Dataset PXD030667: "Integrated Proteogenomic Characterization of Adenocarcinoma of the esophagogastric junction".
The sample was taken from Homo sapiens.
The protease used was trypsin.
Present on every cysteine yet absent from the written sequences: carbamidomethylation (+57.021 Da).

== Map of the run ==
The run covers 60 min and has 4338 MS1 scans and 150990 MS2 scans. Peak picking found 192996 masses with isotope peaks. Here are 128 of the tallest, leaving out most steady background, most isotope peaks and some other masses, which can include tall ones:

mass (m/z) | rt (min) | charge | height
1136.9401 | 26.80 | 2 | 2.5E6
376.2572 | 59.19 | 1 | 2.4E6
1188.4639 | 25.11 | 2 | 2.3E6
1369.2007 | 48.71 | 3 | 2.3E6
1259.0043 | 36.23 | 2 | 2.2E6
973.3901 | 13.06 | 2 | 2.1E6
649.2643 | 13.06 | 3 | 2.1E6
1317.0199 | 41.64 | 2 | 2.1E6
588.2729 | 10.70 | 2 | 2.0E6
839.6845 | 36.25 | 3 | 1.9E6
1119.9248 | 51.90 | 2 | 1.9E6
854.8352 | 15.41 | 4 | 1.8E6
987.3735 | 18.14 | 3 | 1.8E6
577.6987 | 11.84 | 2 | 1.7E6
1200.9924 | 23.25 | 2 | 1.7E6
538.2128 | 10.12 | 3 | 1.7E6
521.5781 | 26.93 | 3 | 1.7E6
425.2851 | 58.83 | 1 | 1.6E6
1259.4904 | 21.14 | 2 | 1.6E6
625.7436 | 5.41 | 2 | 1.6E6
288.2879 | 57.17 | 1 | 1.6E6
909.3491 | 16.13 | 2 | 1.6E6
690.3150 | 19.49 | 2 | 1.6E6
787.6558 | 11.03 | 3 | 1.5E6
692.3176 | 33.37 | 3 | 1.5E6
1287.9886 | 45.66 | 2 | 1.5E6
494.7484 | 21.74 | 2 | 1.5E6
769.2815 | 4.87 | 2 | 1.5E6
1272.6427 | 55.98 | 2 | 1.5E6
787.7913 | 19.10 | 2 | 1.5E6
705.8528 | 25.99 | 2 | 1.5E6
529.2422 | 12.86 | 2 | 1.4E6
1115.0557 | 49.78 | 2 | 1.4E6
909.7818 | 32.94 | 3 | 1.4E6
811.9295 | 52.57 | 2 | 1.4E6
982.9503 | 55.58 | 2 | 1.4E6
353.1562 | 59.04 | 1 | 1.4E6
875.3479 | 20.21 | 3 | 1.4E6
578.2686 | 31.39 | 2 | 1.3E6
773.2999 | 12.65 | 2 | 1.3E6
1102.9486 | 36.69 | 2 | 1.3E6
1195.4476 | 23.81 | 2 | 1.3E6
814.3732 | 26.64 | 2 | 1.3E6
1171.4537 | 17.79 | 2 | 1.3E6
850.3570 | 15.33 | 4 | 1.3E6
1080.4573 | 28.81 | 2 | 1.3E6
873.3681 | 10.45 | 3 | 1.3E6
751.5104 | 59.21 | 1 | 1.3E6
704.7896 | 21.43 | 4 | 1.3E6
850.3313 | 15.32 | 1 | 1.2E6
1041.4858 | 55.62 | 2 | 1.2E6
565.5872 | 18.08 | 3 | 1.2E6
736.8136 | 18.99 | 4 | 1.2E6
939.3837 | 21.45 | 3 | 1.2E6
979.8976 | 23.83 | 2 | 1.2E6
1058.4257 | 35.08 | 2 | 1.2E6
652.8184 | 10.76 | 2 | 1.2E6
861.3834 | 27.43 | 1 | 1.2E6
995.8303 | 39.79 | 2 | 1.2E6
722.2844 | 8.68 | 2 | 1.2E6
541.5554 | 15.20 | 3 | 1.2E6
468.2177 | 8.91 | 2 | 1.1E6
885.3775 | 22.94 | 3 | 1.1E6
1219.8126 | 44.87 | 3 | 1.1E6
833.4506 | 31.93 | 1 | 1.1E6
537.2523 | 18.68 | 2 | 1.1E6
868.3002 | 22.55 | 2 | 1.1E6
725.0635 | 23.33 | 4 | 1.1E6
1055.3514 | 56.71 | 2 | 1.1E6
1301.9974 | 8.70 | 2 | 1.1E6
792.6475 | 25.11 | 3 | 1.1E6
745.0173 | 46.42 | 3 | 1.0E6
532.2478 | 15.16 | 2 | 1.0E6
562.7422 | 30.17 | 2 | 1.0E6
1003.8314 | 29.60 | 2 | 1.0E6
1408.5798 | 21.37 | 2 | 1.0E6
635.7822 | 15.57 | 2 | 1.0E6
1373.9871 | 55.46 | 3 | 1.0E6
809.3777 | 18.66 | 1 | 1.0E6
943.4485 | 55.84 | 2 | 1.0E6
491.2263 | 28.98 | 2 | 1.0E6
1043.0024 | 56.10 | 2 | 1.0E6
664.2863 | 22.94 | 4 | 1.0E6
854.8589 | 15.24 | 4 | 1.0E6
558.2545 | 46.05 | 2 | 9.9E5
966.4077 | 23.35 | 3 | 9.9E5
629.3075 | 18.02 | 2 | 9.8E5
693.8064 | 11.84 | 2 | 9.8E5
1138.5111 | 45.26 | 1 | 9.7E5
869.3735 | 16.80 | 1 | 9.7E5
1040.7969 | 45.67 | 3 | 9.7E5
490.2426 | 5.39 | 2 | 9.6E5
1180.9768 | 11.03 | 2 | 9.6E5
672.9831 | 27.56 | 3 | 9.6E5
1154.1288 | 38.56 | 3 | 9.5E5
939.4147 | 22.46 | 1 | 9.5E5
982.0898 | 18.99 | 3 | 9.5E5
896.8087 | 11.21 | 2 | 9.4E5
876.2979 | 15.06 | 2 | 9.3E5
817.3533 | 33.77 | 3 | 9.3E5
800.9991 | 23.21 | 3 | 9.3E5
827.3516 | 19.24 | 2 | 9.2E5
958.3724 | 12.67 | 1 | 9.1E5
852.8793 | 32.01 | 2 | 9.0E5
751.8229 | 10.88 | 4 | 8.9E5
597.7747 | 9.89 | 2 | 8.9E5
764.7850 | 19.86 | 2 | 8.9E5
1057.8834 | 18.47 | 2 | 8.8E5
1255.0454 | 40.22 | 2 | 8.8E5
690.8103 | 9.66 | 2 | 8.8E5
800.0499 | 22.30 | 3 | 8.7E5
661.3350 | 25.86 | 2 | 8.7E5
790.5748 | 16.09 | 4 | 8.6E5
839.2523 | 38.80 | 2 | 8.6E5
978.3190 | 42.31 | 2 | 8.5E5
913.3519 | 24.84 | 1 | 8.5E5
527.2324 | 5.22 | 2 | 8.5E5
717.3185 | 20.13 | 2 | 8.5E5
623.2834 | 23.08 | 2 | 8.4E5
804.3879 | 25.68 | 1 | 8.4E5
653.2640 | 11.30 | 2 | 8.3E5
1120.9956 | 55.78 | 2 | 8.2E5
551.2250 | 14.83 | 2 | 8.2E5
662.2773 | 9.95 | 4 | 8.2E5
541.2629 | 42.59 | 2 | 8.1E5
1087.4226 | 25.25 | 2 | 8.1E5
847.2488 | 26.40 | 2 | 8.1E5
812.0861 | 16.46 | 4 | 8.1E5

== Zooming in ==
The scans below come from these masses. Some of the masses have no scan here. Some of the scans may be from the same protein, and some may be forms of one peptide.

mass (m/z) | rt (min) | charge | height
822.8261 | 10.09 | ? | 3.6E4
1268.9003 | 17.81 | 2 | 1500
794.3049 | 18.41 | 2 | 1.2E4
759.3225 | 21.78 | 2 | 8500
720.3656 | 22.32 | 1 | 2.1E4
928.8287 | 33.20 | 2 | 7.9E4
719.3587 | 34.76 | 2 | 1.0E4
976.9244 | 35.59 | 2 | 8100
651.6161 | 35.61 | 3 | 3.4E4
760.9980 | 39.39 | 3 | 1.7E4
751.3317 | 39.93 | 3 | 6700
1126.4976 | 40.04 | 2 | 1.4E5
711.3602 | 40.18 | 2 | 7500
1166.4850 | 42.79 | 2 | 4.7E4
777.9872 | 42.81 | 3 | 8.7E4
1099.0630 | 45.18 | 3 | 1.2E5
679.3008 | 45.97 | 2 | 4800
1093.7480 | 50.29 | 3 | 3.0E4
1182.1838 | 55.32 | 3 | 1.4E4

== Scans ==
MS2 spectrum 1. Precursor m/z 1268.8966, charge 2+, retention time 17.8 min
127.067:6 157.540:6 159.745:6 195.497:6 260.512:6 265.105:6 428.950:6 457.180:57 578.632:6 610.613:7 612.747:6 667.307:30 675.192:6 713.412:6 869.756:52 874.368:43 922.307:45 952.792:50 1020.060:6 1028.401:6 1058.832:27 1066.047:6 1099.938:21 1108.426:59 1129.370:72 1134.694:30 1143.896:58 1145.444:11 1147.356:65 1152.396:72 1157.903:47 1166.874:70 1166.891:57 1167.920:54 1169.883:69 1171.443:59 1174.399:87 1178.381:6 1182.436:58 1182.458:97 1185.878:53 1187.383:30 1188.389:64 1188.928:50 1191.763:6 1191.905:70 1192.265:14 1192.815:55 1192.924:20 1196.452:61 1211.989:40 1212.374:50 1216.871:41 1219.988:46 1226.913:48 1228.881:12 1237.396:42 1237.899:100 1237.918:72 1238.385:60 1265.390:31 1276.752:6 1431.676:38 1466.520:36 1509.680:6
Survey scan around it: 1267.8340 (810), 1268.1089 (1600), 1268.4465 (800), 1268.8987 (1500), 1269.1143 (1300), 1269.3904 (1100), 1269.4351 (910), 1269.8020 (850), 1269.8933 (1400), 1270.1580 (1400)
Fragment annotation:
mz,ion
1187.383,b_9
Peptide: CACTAGY(ph)HWS(ph)QDCECCRR (confidence 0.35); or CACT(ph)AGYHWS(ph)QDCECCRR (confidence 0.15)

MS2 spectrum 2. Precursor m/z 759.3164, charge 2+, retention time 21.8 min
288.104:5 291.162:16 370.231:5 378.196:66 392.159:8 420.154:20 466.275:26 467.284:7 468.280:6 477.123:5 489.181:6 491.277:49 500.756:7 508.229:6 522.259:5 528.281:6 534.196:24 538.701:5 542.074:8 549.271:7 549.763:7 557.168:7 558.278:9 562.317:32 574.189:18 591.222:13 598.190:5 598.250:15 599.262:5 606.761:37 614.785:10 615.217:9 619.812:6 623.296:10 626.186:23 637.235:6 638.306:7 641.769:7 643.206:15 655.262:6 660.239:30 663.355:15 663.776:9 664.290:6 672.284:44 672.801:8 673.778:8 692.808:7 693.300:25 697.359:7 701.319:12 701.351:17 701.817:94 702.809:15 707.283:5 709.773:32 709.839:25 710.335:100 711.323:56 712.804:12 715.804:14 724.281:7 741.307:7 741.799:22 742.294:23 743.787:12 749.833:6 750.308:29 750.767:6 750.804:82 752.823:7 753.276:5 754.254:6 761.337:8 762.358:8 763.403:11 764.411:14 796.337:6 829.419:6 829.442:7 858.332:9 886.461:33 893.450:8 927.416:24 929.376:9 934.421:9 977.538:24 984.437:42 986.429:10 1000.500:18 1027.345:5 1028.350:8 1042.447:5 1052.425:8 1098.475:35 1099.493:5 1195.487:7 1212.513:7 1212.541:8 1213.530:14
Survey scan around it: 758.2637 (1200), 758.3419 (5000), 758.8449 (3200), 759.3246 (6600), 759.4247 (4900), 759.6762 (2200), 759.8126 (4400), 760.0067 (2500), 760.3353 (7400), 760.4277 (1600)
Fragment annotation:
mz,ion
291.162,y_3
378.196,y_4
491.277,y_5
562.317,y_6
663.355,y_7
927.416,y_9
984.437,y_10
1098.475,y_11
1212.513,y_12
606.761,y_12(2+)
672.284,y_13(2+)
715.804,y_14(2+)
420.154,b_4
534.196,b_5
591.222,b_6
1027.345,b_10
829.442,y_9-H3PO4
886.461,y_10-H3PO4
1000.500,y_11-H3PO4
500.756,y_11-H3PO4(2+)
1195.487,y_12-NH3
598.250,y_12-NH3(2+)
623.296,y_13-H3PO4(2+)
663.776,y_13-NH3(2+)
707.283,y_14-NH3(2+)
288.104,b_3-H2O
574.189,b_6-NH3
660.239,b_7-H3PO4
858.332,b_9-H3PO4
929.376,b_10-H3PO4
1042.447,b_11-H3PO4
392.159,a_4
710.335,prec-H3PO4(2+)
750.308,prec-H2O(2+)
750.804,prec-NH3(2+)
Peptide: SSMNNGS(ph)PTALSGSK (confidence 0.95)

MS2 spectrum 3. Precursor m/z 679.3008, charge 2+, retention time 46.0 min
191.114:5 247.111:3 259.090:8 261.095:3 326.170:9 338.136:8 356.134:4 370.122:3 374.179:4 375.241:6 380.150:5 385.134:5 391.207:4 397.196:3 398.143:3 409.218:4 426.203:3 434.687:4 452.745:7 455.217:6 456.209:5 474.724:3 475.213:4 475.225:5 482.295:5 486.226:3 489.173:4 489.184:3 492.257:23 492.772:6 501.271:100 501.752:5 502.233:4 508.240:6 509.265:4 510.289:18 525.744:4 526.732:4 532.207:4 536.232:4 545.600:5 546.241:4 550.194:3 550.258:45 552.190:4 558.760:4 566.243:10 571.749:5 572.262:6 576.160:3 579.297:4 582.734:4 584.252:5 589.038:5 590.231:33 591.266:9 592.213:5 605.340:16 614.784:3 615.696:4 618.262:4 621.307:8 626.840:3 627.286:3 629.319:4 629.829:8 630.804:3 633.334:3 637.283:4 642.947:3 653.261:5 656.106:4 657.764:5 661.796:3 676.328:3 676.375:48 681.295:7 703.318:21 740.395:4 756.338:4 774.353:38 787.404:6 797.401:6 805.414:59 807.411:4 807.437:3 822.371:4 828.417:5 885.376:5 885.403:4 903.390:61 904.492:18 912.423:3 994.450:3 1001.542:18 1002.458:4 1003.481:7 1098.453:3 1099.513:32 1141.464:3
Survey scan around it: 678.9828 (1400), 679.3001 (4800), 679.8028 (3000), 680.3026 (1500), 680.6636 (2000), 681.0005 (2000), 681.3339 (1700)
Fragment annotation:
mz,ion
489.184,y_3
590.231,y_4
703.318,y_5
774.353,y_6
903.390,y_7
1002.458,y_8
1099.513,y_9
550.258,y_9(2+)
614.784,y_10(2+)
259.090,b_2
455.217,b_4
584.252,b_5
391.207,y_3-H3PO4
492.257,y_4-H3PO4
605.340,y_5-H3PO4
676.375,y_6-H3PO4
756.338,y_6-H2O
805.414,y_7-H3PO4
885.376,y_7-H2O
904.492,y_8-H3PO4
452.745,y_8-H3PO4(2+)
1001.542,y_9-H3PO4
501.271,y_9-H3PO4(2+)
338.136,b_3-H2O
566.243,b_5-H2O
637.283,b_6-H2O
326.170,int. EPV
510.289,int. PVEAL
Peptide: EEPVEALTFS(ph)R (confidence 0.75); or EEPVEALT(ph)FSR (confidence 0.25)

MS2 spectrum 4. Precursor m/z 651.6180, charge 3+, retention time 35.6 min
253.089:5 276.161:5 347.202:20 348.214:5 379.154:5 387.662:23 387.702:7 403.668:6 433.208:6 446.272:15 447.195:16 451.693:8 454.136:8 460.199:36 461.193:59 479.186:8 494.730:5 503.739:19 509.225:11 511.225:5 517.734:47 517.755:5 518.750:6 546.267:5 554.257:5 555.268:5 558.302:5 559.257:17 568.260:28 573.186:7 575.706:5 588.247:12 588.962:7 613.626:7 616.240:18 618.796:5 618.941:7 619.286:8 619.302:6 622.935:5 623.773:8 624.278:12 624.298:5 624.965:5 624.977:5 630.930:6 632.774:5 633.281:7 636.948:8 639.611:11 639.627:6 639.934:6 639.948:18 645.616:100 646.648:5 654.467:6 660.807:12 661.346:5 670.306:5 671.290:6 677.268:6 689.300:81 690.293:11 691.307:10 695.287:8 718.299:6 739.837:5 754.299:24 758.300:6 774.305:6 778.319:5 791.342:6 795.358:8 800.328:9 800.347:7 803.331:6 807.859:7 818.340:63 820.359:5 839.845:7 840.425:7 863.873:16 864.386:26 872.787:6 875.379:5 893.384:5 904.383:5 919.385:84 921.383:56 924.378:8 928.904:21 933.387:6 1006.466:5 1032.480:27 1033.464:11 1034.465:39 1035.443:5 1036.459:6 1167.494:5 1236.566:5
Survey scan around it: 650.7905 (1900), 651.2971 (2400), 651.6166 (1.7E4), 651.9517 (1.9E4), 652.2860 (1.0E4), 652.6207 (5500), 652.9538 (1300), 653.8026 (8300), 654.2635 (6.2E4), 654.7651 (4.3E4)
Fragment annotation:
mz,ion
347.202,y_3
446.272,y_4
689.300,y_5
818.340,y_6
919.385,y_7
460.199,y_7(2+)
1032.480,y_8
1236.566,y_10
618.796,y_10(2+)
795.358,y_13(2+)
863.873,y_14(2+)
479.186,b_4
616.240,b_5
774.305,b_7
387.662,b_7(2+)
921.383,b_8
461.193,b_8(2+)
1034.465,b_9
517.734,b_9(2+)
568.260,b_10(2+)
632.774,b_11(2+)
754.299,b_12(2+)
671.290,y_5-H2O
800.328,y_6-H2O
451.693,y_7-NH3(2+)
660.807,y_11-NH3(2+)
559.257,b_10-H2O(2+)
623.773,b_11-H2O(2+)
588.247,a_5
893.384,a_8
1006.466,a_9
645.616,prec-H2O(3+)
619.302,y_10(2+)+i
624.278,b_11-H2O(2+)+i
633.281,b_11(2+)+i
Peptide: PEHDHTGFLTEY(ph)VATR (confidence 0.99)

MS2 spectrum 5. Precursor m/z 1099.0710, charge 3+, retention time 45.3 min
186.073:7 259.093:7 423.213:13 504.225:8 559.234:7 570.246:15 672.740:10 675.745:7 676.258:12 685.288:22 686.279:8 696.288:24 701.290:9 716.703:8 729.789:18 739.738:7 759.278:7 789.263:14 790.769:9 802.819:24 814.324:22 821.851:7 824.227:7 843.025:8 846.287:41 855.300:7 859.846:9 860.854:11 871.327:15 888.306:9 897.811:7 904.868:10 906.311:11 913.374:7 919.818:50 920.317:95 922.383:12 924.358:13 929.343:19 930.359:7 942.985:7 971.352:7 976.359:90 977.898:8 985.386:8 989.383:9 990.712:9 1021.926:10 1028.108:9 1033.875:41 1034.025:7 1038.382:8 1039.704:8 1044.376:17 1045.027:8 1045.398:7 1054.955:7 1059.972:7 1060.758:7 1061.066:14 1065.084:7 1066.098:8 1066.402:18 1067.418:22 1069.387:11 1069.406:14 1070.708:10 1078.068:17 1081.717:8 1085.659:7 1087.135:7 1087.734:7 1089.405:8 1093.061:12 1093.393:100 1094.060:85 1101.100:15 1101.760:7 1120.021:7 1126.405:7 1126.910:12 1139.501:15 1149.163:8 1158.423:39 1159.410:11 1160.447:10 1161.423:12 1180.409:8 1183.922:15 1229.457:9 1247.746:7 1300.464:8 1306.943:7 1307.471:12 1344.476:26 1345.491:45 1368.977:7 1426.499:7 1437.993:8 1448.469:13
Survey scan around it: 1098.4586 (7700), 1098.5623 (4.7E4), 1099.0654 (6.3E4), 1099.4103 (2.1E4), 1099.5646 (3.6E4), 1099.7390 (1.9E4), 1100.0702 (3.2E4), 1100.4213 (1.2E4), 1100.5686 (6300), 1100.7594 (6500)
Fragment annotation:
mz,ion
423.213,y_3
570.246,y_4
685.288,y_5
814.324,y_6
929.343,y_7
1044.376,y_8
1158.423,y_9
1229.457,y_10
1344.476,y_11
672.740,y_11(2+)
802.819,y_13(2+)
859.846,y_14(2+)
924.358,y_15(2+)
1300.464,y_21(2+)
1368.977,y_22(2+)
1426.499,y_23(2+)
559.234,b_5
696.288,b_6
922.383,b_8
1089.405,b_9
1448.469,b_12
789.263,b_13(2+)
846.287,b_14(2+)
919.818,b_15(2+)
976.359,b_16(2+)
1033.875,b_17(2+)
1069.406,b_18(2+)
1126.405,b_19(2+)
1183.922,b_20(2+)
675.745,b_12-H3PO4(2+)
1066.402,prec-H3PO4(3+)
1093.061,prec-H2O(3+)
1093.393,prec-NH3(3+)
259.093,int. EE
920.317,b_15(2+)+i
1126.910,b_19(2+)+i
Peptide: SQLDDHPES(ph)DDEENFIDANDDEDM(ox)EKF (confidence 0.99)

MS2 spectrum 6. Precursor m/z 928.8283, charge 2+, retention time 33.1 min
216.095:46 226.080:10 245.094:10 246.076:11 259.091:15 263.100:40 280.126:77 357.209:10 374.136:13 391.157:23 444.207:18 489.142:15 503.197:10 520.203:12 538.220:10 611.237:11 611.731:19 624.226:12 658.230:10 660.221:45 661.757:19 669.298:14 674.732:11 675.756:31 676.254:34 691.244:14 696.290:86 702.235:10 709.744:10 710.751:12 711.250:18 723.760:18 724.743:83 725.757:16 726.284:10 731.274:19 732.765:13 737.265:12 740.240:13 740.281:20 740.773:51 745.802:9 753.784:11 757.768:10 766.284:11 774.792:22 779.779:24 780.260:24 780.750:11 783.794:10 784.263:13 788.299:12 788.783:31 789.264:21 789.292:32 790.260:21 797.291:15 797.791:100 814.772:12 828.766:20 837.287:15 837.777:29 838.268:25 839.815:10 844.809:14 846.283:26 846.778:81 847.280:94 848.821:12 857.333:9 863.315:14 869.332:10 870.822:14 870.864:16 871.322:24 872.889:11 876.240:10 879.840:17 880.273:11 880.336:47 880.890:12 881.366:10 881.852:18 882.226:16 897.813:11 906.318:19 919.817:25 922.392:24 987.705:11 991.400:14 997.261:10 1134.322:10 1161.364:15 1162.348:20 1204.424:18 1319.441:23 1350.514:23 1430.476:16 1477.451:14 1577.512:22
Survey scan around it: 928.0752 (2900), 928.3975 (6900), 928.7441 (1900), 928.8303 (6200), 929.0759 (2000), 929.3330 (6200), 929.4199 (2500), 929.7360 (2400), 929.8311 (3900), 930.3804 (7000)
Against scan 5, the neutral mass is about 1438.55 Da lighter. Recurring here: scan 5's b_6, b_8, b_13(2+) and b_14(2+).
Fragment annotation:
mz,ion
280.126,y_2
538.220,y_4
1161.364,y_9
216.095,b_2
444.207,b_4
696.290,b_6
922.392,b_8
1204.424,b_10
1319.441,b_11
660.221,b_11(2+)
724.743,b_12(2+)
1577.512,b_13
789.264,b_13(2+)
846.283,b_14(2+)
263.100,y_2-NH3
391.157,y_3-H2O
520.203,y_4-H2O
837.287,y_7-H3PO4
658.230,y_11-H3PO4(2+)
991.400,b_9-H3PO4
611.237,b_11-H3PO4(2+)
1350.514,b_12-H3PO4
1430.476,b_12-H2O
675.756,b_12-H3PO4(2+)
740.281,b_13-H3PO4(2+)
780.260,b_13-H2O(2+)
780.750,b_13-NH3(2+)
797.291,b_14-H3PO4(2+)
837.777,b_14-NH3(2+)
879.840,prec-H3PO4(2+)
919.817,prec-H2O(2+)
489.142,int. DDEE
676.254,b_12-H3PO4(2+)+i
Peptide: SQLDDHPES(ph)DDEENF (confidence 0.99)

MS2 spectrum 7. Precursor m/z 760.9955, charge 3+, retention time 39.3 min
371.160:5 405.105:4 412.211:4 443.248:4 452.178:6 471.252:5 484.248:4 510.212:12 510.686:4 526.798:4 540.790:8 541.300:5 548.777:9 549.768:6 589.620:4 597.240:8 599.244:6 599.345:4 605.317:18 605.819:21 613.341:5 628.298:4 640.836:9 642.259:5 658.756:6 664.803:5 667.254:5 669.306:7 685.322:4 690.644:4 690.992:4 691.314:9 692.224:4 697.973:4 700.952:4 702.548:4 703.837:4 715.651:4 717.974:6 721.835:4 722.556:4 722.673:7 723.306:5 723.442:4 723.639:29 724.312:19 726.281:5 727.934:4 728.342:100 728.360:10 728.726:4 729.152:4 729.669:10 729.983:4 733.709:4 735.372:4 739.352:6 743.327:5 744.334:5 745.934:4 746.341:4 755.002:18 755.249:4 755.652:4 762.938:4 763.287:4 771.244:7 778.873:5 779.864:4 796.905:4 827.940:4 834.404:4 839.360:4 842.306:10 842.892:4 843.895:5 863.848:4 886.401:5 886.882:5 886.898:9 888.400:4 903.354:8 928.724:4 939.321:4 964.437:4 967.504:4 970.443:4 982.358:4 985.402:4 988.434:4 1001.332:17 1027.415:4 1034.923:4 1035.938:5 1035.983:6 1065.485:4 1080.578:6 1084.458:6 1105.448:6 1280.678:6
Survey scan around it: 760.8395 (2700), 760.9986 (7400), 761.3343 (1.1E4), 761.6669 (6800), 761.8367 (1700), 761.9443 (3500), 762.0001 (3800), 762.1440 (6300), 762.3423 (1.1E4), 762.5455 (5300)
Fragment annotation:
mz,ion
510.212,y_4
597.240,y_5
726.281,y_6
1001.332,y_8
985.402,y_16(2+)
1035.938,y_17(2+)
1084.458,y_18(2+)
723.306,y_18(3+)
967.504,b_8
484.248,b_8(2+)
1080.578,b_9
540.790,b_9(2+)
605.317,b_10(2+)
1280.678,b_11
640.836,b_11(2+)
842.892,b_14(2+)
886.401,b_15(2+)
970.443,b_17(2+)
628.298,y_6-H3PO4
743.327,y_7-H3PO4
903.354,y_8-H3PO4
452.178,y_8-H3PO4(2+)
1027.415,y_17-NH3(2+)
728.342,prec-H3PO4(3+)
755.002,prec-H2O(3+)
405.105,int. CDE
605.819,b_10(2+)+i
886.898,b_15(2+)+i
Peptide: LPTERPCLLEACDESPAS(ph)R (confidence 0.75); or LPTERPCLLEACDES(ph)PASR (confidence 0.20)

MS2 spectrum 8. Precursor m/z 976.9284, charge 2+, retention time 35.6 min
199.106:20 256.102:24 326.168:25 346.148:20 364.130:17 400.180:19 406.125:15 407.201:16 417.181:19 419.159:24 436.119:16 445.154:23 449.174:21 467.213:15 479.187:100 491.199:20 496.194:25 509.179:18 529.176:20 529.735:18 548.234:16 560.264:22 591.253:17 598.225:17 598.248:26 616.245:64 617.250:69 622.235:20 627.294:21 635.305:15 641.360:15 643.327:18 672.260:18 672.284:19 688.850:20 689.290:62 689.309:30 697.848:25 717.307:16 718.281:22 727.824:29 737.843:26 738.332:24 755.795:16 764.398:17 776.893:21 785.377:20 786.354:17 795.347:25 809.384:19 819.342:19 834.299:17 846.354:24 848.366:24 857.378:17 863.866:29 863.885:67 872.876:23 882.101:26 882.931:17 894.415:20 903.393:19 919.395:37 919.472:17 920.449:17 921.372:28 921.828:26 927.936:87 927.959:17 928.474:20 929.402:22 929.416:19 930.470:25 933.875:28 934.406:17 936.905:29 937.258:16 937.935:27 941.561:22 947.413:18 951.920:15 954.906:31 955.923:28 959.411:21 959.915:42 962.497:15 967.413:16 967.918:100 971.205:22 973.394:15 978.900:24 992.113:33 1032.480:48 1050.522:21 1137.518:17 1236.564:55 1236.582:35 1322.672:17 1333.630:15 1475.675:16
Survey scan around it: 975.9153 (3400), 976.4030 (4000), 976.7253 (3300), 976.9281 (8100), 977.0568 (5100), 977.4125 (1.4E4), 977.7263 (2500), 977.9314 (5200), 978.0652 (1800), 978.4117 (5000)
Same neutral mass as scan 4, at another charge and at about the same time. Recurring here: that scan's b_5, b_8, y_5, y_7, y_8, y_10, y_13(2+) and y_14(2+).
Fragment annotation:
mz,ion
689.309,y_5
919.395,y_7
1032.480,y_8
1236.564,y_10
737.843,y_12(2+)
795.347,y_13(2+)
863.885,y_14(2+)
479.187,b_4
616.245,b_5
717.307,b_6
921.372,b_8
672.284,y_5-NH3
786.354,y_13-H2O(2+)
346.148,b_3-H2O
598.248,b_5-H2O
199.106,a_2
927.936,prec-H3PO4(2+)
967.918,prec-H2O(2+)
491.199,int. HDHT
Peptide: PEHDHTGFLTEY(ph)VATR (confidence 0.99)

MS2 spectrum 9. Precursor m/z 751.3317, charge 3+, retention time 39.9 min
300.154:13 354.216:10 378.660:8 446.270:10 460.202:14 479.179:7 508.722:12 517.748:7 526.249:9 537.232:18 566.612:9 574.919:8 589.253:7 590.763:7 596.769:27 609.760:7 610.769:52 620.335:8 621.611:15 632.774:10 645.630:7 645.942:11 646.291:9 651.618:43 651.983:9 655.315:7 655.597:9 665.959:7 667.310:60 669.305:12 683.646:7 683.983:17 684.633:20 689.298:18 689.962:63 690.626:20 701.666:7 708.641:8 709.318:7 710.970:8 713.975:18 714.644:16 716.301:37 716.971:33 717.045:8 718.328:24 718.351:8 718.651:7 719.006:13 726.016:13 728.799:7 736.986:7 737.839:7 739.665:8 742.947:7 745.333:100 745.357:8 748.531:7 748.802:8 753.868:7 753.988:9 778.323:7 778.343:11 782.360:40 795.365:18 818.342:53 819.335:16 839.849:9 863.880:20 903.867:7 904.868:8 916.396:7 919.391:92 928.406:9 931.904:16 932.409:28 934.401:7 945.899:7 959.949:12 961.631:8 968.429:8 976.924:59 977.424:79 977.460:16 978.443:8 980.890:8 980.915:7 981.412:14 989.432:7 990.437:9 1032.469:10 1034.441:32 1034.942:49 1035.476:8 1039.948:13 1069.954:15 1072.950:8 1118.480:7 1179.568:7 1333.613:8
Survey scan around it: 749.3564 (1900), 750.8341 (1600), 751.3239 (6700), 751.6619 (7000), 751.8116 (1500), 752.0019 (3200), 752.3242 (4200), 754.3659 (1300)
Compared with scan 8, this peptide measures about 299.13 Da heavier. Recurring here: scan 8's y_5, y_7, y_8, y_12(2+), y_13(2+) and y_14(2+).
Fragment annotation:
mz,ion
446.270,y_4
689.298,y_5
818.342,y_6
919.391,y_7
460.202,y_7(2+)
1032.469,y_8
669.305,y_11(2+)
737.839,y_12(2+)
795.365,y_13(2+)
863.880,y_14(2+)
928.406,y_15(2+)
976.924,y_16(2+)
651.618,y_16(3+)
1034.441,y_17(2+)
689.962,y_17(3+)
1069.954,y_18(2+)
300.154,b_3
526.249,b_5
778.343,b_7
508.722,b_9(2+)
537.232,b_10(2+)
610.769,b_11(2+)
1333.613,b_12
667.310,b_12(2+)
782.360,b_14(2+)
903.867,b_15(2+)
968.429,y_16-NH3(2+)
745.333,prec-H2O(3+)
977.424,y_16(2+)+i
1034.942,y_17(2+)+i
Peptide: IADPEHDHTGFLTEY(ph)VATR (confidence 0.99)

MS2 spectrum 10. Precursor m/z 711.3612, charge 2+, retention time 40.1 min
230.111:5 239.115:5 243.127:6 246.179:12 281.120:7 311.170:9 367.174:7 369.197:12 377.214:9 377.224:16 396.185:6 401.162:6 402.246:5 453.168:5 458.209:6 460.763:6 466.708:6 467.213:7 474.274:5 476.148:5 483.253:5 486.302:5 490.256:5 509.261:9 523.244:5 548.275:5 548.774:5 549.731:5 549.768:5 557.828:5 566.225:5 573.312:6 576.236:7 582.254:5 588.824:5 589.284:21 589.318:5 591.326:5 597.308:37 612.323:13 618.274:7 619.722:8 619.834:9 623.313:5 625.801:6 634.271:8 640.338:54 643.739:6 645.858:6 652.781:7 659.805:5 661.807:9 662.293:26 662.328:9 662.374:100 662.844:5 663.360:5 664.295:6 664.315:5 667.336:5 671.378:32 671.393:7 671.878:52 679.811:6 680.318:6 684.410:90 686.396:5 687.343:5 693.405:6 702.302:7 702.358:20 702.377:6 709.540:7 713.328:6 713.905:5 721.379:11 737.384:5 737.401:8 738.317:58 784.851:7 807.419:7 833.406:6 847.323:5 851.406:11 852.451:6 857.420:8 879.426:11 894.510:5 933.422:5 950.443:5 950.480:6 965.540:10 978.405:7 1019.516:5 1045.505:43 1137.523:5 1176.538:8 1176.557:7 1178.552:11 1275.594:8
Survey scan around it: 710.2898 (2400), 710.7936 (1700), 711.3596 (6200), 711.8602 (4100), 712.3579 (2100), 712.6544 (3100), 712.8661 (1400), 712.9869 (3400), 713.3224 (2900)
Fragment annotation:
mz,ion
246.179,y_2
377.224,y_3
684.410,y_6
851.406,y_7
597.308,y_10(2+)
738.317,b_6
466.708,b_8(2+)
1045.505,b_9
1176.557,b_10
1275.594,b_11
833.406,y_7-H2O
640.338,b_6-H3PO4
737.401,b_7-H3PO4
369.197,b_7-H3PO4(2+)
458.209,b_8-NH3(2+)
474.274,b_9-H3PO4(2+)
589.318,b_11-H3PO4(2+)
662.374,prec-H3PO4(2+)
702.358,prec-H2O(2+)
467.213,b_8(2+)+i
Peptide: LDVSRS(ph)PPLMVK (confidence 0.90); or LDVS(ph)RSPPLMVK (confidence 0.05)

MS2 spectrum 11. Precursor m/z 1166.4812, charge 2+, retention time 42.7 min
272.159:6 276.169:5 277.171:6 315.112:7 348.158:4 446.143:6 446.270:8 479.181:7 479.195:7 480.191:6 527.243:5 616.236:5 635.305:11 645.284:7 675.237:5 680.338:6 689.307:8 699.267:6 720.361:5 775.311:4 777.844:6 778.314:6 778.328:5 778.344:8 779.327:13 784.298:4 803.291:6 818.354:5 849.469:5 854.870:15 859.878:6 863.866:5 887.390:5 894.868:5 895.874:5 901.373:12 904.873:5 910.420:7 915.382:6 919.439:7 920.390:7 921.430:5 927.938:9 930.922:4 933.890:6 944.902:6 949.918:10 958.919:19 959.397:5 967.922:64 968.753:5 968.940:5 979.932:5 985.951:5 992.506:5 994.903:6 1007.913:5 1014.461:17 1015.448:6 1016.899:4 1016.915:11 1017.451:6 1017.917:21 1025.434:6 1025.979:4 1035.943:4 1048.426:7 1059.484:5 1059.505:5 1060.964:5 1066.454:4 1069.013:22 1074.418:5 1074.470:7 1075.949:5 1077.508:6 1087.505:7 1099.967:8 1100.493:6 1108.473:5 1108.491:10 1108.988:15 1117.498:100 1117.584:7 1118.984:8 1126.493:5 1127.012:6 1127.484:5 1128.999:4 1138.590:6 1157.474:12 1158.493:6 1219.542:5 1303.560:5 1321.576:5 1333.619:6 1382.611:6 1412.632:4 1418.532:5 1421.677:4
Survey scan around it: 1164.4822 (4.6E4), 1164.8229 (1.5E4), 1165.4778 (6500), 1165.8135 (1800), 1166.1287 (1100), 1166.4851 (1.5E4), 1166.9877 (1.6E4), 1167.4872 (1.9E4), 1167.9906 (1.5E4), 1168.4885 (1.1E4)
Relative to scan 9, this peptide measures about 79.97 Da heavier. Shared peaks include scan 9's b_7, b_12, y_4, y_5 and y_6. Moved by the same mass, divided by the ion's charge: scan 9's y_16(2+) to 1016.915, y_17(2+) to 1074.418.
Fragment annotation:
mz,ion
276.169,y_2
446.270,y_4
689.307,y_5
818.354,y_6
1016.915,y_16(2+)
1074.418,y_17(2+)
778.344,b_7
915.382,b_8
1333.619,b_12
901.373,y_7-H3PO4
1014.461,y_8-H3PO4
854.870,y_14-H3PO4(2+)
959.397,y_15-H2O(2+)
967.922,y_16-H3PO4(2+)
1007.913,y_16-H2O(2+)
1025.434,y_17-H3PO4(2+)
1060.964,y_18-H3PO4(2+)
894.868,b_15-H3PO4(2+)
979.932,b_17-H3PO4(2+)
272.159,a_3
1117.498,prec-H3PO4(2+)
1157.474,prec-H2O(2+)
Peptide: IADPEHDHTGFLT(ph)EY(ph)VATR (confidence 0.95)

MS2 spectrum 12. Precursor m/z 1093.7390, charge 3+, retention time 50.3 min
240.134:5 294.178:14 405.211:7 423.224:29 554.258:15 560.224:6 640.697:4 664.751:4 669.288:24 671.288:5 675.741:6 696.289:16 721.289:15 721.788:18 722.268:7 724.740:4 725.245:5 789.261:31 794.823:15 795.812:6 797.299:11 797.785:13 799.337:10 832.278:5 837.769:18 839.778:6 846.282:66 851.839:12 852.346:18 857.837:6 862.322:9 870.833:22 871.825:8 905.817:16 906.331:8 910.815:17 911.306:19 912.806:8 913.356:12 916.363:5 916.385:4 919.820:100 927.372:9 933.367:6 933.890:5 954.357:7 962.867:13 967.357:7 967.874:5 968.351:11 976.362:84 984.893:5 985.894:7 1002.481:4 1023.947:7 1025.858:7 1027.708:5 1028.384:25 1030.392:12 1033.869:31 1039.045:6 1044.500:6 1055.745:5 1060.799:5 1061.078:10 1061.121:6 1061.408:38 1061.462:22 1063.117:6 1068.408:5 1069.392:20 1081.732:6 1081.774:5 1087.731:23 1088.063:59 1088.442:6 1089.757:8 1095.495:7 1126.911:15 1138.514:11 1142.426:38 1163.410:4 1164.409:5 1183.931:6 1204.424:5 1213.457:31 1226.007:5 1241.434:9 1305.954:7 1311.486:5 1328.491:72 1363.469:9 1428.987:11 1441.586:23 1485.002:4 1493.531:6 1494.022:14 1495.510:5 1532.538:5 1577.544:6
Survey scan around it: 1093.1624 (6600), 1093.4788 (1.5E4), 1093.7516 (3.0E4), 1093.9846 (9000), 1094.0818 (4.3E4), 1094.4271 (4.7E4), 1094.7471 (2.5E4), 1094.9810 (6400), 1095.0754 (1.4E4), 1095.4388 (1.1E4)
Compared with scan 5, the neutral mass is about 16.00 Da lighter. Shared peaks include scan 5's b_13(2+), b_14(2+), b_15(2+), b_16(2+), b_17(2+), b_18(2+), b_20(2+) and y_3. Shifted by that mass: that scan's y_4 to 554.258, y_5 to 669.288, y_7 to 913.356, y_8 to 1028.384, y_9 to 1142.426.
Fragment annotation:
mz,ion
294.178,y_2
423.224,y_3
554.258,y_4
669.288,y_5
913.356,y_7
1028.384,y_8
1142.426,y_9
1213.457,y_10
1328.491,y_11
664.751,y_11(2+)
1441.586,y_12
721.289,y_12(2+)
794.823,y_13(2+)
851.839,y_14(2+)
916.363,y_15(2+)
1532.538,y_25(2+)
696.289,b_6
1204.424,b_10
724.740,b_12(2+)
1577.544,b_13
789.261,b_13(2+)
846.282,b_14(2+)
919.820,b_15(2+)
976.362,b_16(2+)
1033.869,b_17(2+)
1069.392,b_18(2+)
1183.931,b_20(2+)
1241.434,b_21(2+)
1305.954,b_22(2+)
1363.469,b_23(2+)
1428.987,b_24(2+)
1493.531,b_25(2+)
405.211,y_3-H2O
1311.486,y_11-NH3
675.741,b_12-H3PO4(2+)
797.299,b_14-H3PO4(2+)
837.769,b_14-NH3(2+)
870.833,b_15-H3PO4(2+)
910.815,b_15-H2O(2+)
911.306,b_15-NH3(2+)
927.372,b_16-H3PO4(2+)
967.357,b_16-H2O(2+)
984.893,b_17-H3PO4(2+)
1485.002,b_25-NH3(2+)
1061.078,prec-H3PO4(3+)
1087.731,prec-H2O(3+)
1088.063,prec-NH3(3+)
721.788,y_12(2+)+i
725.245,b_12(2+)+i
852.346,y_14(2+)+i
1494.022,b_25(2+)+i
Peptide: SQLDDHPES(ph)DDEENFIDANDDEDMEKF (confidence 0.90); or S(ph)QLDDHPESDDEENFIDANDDEDMEKF (confidence 0.10)

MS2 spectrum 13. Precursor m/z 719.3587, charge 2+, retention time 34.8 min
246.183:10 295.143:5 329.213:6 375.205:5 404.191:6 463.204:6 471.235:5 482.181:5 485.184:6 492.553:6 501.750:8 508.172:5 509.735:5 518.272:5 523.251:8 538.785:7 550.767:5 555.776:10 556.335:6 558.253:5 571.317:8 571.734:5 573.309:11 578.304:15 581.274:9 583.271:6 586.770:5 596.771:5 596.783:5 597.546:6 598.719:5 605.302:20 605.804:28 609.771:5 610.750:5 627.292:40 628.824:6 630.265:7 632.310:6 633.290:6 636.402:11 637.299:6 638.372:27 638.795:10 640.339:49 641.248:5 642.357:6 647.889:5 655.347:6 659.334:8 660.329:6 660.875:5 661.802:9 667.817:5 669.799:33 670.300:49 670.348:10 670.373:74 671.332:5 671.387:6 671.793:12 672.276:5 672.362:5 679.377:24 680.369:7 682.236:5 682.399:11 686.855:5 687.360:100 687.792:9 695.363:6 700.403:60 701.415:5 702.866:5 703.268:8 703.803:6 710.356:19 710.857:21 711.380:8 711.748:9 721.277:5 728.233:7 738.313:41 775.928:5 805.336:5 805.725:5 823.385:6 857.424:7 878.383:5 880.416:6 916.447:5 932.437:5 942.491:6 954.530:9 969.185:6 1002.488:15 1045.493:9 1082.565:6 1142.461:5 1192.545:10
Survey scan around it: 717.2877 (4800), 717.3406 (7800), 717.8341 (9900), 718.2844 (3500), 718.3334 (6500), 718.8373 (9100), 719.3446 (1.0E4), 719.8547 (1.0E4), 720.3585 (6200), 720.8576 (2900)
Against scan 10, the neutral mass is about 15.99 Da heavier. Shared peaks include that scan's b_6, b_9 and y_2. Moved by the same mass, divided by the ion's charge: that scan's b_10 to 1192.545, y_6 to 700.403, y_10(2+) to 605.302.
Fragment annotation:
mz,ion
246.183,y_2
700.403,y_6
555.776,y_9(2+)
605.302,y_10(2+)
571.317,b_5
738.313,b_6
932.437,b_8
1045.493,b_9
523.251,b_9(2+)
1192.545,b_10
596.771,b_10(2+)
375.205,y_3-H2O
636.402,y_6-CH4SO
596.783,y_10-NH3(2+)
640.339,b_6-H3PO4
637.299,b_11-H2O(2+)
670.373,prec-H3PO4(2+)
687.360,prec-CH4SO(2+)
710.356,prec-H2O(2+)
710.857,prec-NH3(2+)
605.804,y_10(2+)+i
Peptide: LDVSRS(ph)PPLM(ox)VK (confidence 0.98)

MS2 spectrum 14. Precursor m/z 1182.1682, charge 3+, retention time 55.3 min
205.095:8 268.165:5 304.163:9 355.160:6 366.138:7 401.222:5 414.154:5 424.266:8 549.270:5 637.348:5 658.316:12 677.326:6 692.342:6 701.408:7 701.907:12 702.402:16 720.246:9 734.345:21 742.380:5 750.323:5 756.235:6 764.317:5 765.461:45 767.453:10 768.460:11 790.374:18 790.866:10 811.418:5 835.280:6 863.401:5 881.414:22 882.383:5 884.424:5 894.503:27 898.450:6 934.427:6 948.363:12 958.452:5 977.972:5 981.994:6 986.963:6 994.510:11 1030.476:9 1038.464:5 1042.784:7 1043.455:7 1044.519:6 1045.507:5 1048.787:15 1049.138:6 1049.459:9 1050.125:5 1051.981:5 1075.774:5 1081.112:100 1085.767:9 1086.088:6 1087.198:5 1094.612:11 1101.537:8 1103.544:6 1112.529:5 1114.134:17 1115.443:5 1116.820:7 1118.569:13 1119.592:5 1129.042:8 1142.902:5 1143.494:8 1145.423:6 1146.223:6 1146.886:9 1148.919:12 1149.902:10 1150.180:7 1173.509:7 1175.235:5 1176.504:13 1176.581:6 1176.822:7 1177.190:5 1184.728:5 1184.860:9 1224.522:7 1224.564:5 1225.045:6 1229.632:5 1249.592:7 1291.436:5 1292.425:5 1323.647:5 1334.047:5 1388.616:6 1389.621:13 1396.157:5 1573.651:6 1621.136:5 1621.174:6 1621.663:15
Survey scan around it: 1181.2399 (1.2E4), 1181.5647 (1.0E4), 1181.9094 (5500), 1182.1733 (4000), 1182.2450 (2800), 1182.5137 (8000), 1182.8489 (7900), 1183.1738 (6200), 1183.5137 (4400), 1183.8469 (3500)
Fragment annotation:
mz,ion
549.270,y_4
677.326,y_5
734.345,y_6
881.414,y_7
994.510,y_8
1051.981,y_17(2+)
1173.509,y_20(2+)
1621.174,y_29(2+)
1081.112,y_29(3+)
1114.134,y_30(3+)
205.095,b_2
304.163,b_3
401.222,b_4
658.316,b_7
863.401,y_7-H2O
1249.592,y_10-H2O
1043.455,y_17-NH3(2+)
1621.663,b_17-H3PO4
1176.504,prec-NH3(3+)
Peptide: GFVPAGESS(ph)SEAGGENYKDADECLLFGQEICK (confidence 0.30); or GFVPAGESSS(ph)EAGGENYKDADECLLFGQEICK (confidence 0.30); or GFVPAGES(ph)SSEAGGENYKDADECLLFGQEICK (confidence 0.30)

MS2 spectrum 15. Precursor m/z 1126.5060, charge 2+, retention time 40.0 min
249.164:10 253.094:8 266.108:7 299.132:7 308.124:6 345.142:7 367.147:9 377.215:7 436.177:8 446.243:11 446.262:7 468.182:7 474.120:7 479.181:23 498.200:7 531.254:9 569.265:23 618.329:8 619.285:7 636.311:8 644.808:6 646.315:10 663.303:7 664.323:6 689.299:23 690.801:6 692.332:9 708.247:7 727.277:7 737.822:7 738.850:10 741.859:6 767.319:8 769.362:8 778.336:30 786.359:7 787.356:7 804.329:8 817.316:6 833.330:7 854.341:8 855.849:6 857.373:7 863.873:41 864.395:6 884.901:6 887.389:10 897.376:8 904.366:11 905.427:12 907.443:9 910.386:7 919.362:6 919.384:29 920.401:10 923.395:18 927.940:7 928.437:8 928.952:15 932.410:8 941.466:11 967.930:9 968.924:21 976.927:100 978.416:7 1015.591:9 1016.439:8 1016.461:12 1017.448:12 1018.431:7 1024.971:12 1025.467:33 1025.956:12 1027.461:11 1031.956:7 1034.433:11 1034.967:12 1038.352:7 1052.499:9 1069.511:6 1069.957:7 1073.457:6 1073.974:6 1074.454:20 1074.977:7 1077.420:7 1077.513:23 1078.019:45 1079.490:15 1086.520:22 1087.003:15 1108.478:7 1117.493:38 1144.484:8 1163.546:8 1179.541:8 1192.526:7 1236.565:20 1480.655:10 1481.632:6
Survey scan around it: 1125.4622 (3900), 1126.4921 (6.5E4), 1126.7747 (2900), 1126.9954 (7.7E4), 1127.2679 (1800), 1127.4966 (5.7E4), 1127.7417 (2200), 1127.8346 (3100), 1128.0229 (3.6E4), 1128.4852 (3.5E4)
The same neutral mass as scan 9, at another charge and at about the same time. Shared peaks include that scan's b_7, y_5, y_7, y_14(2+), y_16(2+), y_17(2+) and y_18(2+).
Fragment annotation:
mz,ion
689.299,y_5
919.384,y_7
1179.541,y_9
1236.565,y_10
863.873,y_14(2+)
976.927,y_16(2+)
1034.433,y_17(2+)
1069.957,y_18(2+)
663.303,b_6
778.336,b_7
1016.439,b_9
1073.457,b_10
786.359,y_13-H2O(2+)
967.930,y_16-H2O(2+)
897.376,b_8-H2O
1077.513,prec-H3PO4(2+)
1117.493,prec-H2O(2+)
1078.019,prec-H3PO4(2+)+i
Peptide: IADPEHDHTGFLTEY(ph)VATR (confidence 0.98)

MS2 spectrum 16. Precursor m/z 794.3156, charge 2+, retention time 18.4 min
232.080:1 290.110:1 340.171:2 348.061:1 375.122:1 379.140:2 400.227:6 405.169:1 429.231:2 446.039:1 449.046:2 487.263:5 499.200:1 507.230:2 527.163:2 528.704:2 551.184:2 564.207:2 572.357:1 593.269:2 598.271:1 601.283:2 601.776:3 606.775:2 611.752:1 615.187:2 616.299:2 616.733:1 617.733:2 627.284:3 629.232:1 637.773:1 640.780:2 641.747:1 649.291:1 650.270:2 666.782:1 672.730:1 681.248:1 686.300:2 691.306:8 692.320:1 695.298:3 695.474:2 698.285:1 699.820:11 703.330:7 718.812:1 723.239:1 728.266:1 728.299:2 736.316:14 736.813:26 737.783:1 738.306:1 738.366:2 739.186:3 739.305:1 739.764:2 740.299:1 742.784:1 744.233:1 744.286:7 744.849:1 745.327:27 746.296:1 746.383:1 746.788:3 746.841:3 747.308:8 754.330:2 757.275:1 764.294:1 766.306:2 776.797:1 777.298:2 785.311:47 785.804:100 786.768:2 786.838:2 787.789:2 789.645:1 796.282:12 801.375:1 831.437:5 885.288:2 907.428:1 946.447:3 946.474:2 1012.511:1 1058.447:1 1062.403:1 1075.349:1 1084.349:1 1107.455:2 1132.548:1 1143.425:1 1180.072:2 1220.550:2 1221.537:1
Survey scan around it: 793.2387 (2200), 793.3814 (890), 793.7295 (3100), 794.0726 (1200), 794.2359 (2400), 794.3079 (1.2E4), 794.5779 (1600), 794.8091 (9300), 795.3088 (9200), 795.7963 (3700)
Fragment annotation:
mz,ion
400.227,y_3
487.263,y_4
616.299,y_5
703.330,y_6
831.437,y_7
946.447,y_8
650.270,y_10(2+)
885.288,b_6
551.184,b_8(2+)
686.300,y_6-NH3
601.283,y_10-H3PO4(2+)
641.747,y_10-NH3(2+)
739.186,b_5-H2O
1084.349,b_8-NH3
745.327,prec-H3PO4(2+)
785.311,prec-H2O(2+)
785.804,prec-NH3(2+)
Peptide: QCS(ph)WDKSESPQR (confidence 0.99)

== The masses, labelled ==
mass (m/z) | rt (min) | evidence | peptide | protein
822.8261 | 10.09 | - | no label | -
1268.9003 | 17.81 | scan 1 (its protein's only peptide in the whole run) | CACTAGY(ph)HWS(ph)QDCECCRR (only a guess) | TNFRSF11A, if the peptide is right (rests on one peptide)
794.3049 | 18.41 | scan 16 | QCS(ph)WDKSESPQR | ARHGAP24
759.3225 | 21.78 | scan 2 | SSMNNGS(ph)PTALSGSK | ARHGAP24
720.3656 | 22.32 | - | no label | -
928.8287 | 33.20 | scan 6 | SQLDDHPES(ph)DDEENF | CEBPZ
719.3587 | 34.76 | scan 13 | LDVSRS(ph)PPLM(ox)VK | ARHGAP24
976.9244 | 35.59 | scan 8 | PEHDHTGFLTEY(ph)VATR | MAPK3
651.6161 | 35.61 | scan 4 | PEHDHTGFLTEY(ph)VATR | MAPK3
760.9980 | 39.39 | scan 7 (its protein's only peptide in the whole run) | LPTERPCLLEACDESPAS(ph)R (site uncertain) | ADAMTSL3 (rests on one peptide)
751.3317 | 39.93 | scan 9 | IADPEHDHTGFLTEY(ph)VATR | MAPK3
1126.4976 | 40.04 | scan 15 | IADPEHDHTGFLTEY(ph)VATR | MAPK3
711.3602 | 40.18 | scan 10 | LDVSRS(ph)PPLMVK (site uncertain) | ARHGAP24
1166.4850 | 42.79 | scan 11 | IADPEHDHTGFLT(ph)EY(ph)VATR | MAPK3
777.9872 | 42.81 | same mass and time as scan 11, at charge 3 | IADPEHDHTGFLT(ph)EY(ph)VATR | MAPK3
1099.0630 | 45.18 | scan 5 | SQLDDHPES(ph)DDEENFIDANDDEDM(ox)EKF | CEBPZ
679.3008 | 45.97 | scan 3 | EEPVEALTFS(ph)R (site uncertain) | LTBP1
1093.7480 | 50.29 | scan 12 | SQLDDHPES(ph)DDEENFIDANDDEDMEKF (site uncertain) | CEBPZ
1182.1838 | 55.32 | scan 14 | GFVPAGESS(ph)SEAGGENYKDADECLLFGQEICK (site uncertain) | LTBP1

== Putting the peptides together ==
- Scans 2, 10, 13 and 16: 3 peptides of Rho GTPase-activating protein 24 (ARHGAP24, Q8N264). These scans cover residues 373-399 and 410-421 of its 748 residues.
- Scans 3 and 14: 2 peptides of Latent-transforming growth factor beta-binding protein 1 (LTBP1, Q14766). These scans cover residues 778-788 and 1406-1437 of its 1721 residues.
- Scans 4, 8, 9, 11 and 15: 2 peptides of Mitogen-activated protein kinase 3 (MAPK3, P27361). These scans cover residues 190-208 of its 379 residues.
- Scans 5, 6 and 12: 2 peptides of CCAAT/enhancer-binding protein zeta (CEBPZ, Q03701). These scans cover residues 621-647 of its 1054 residues.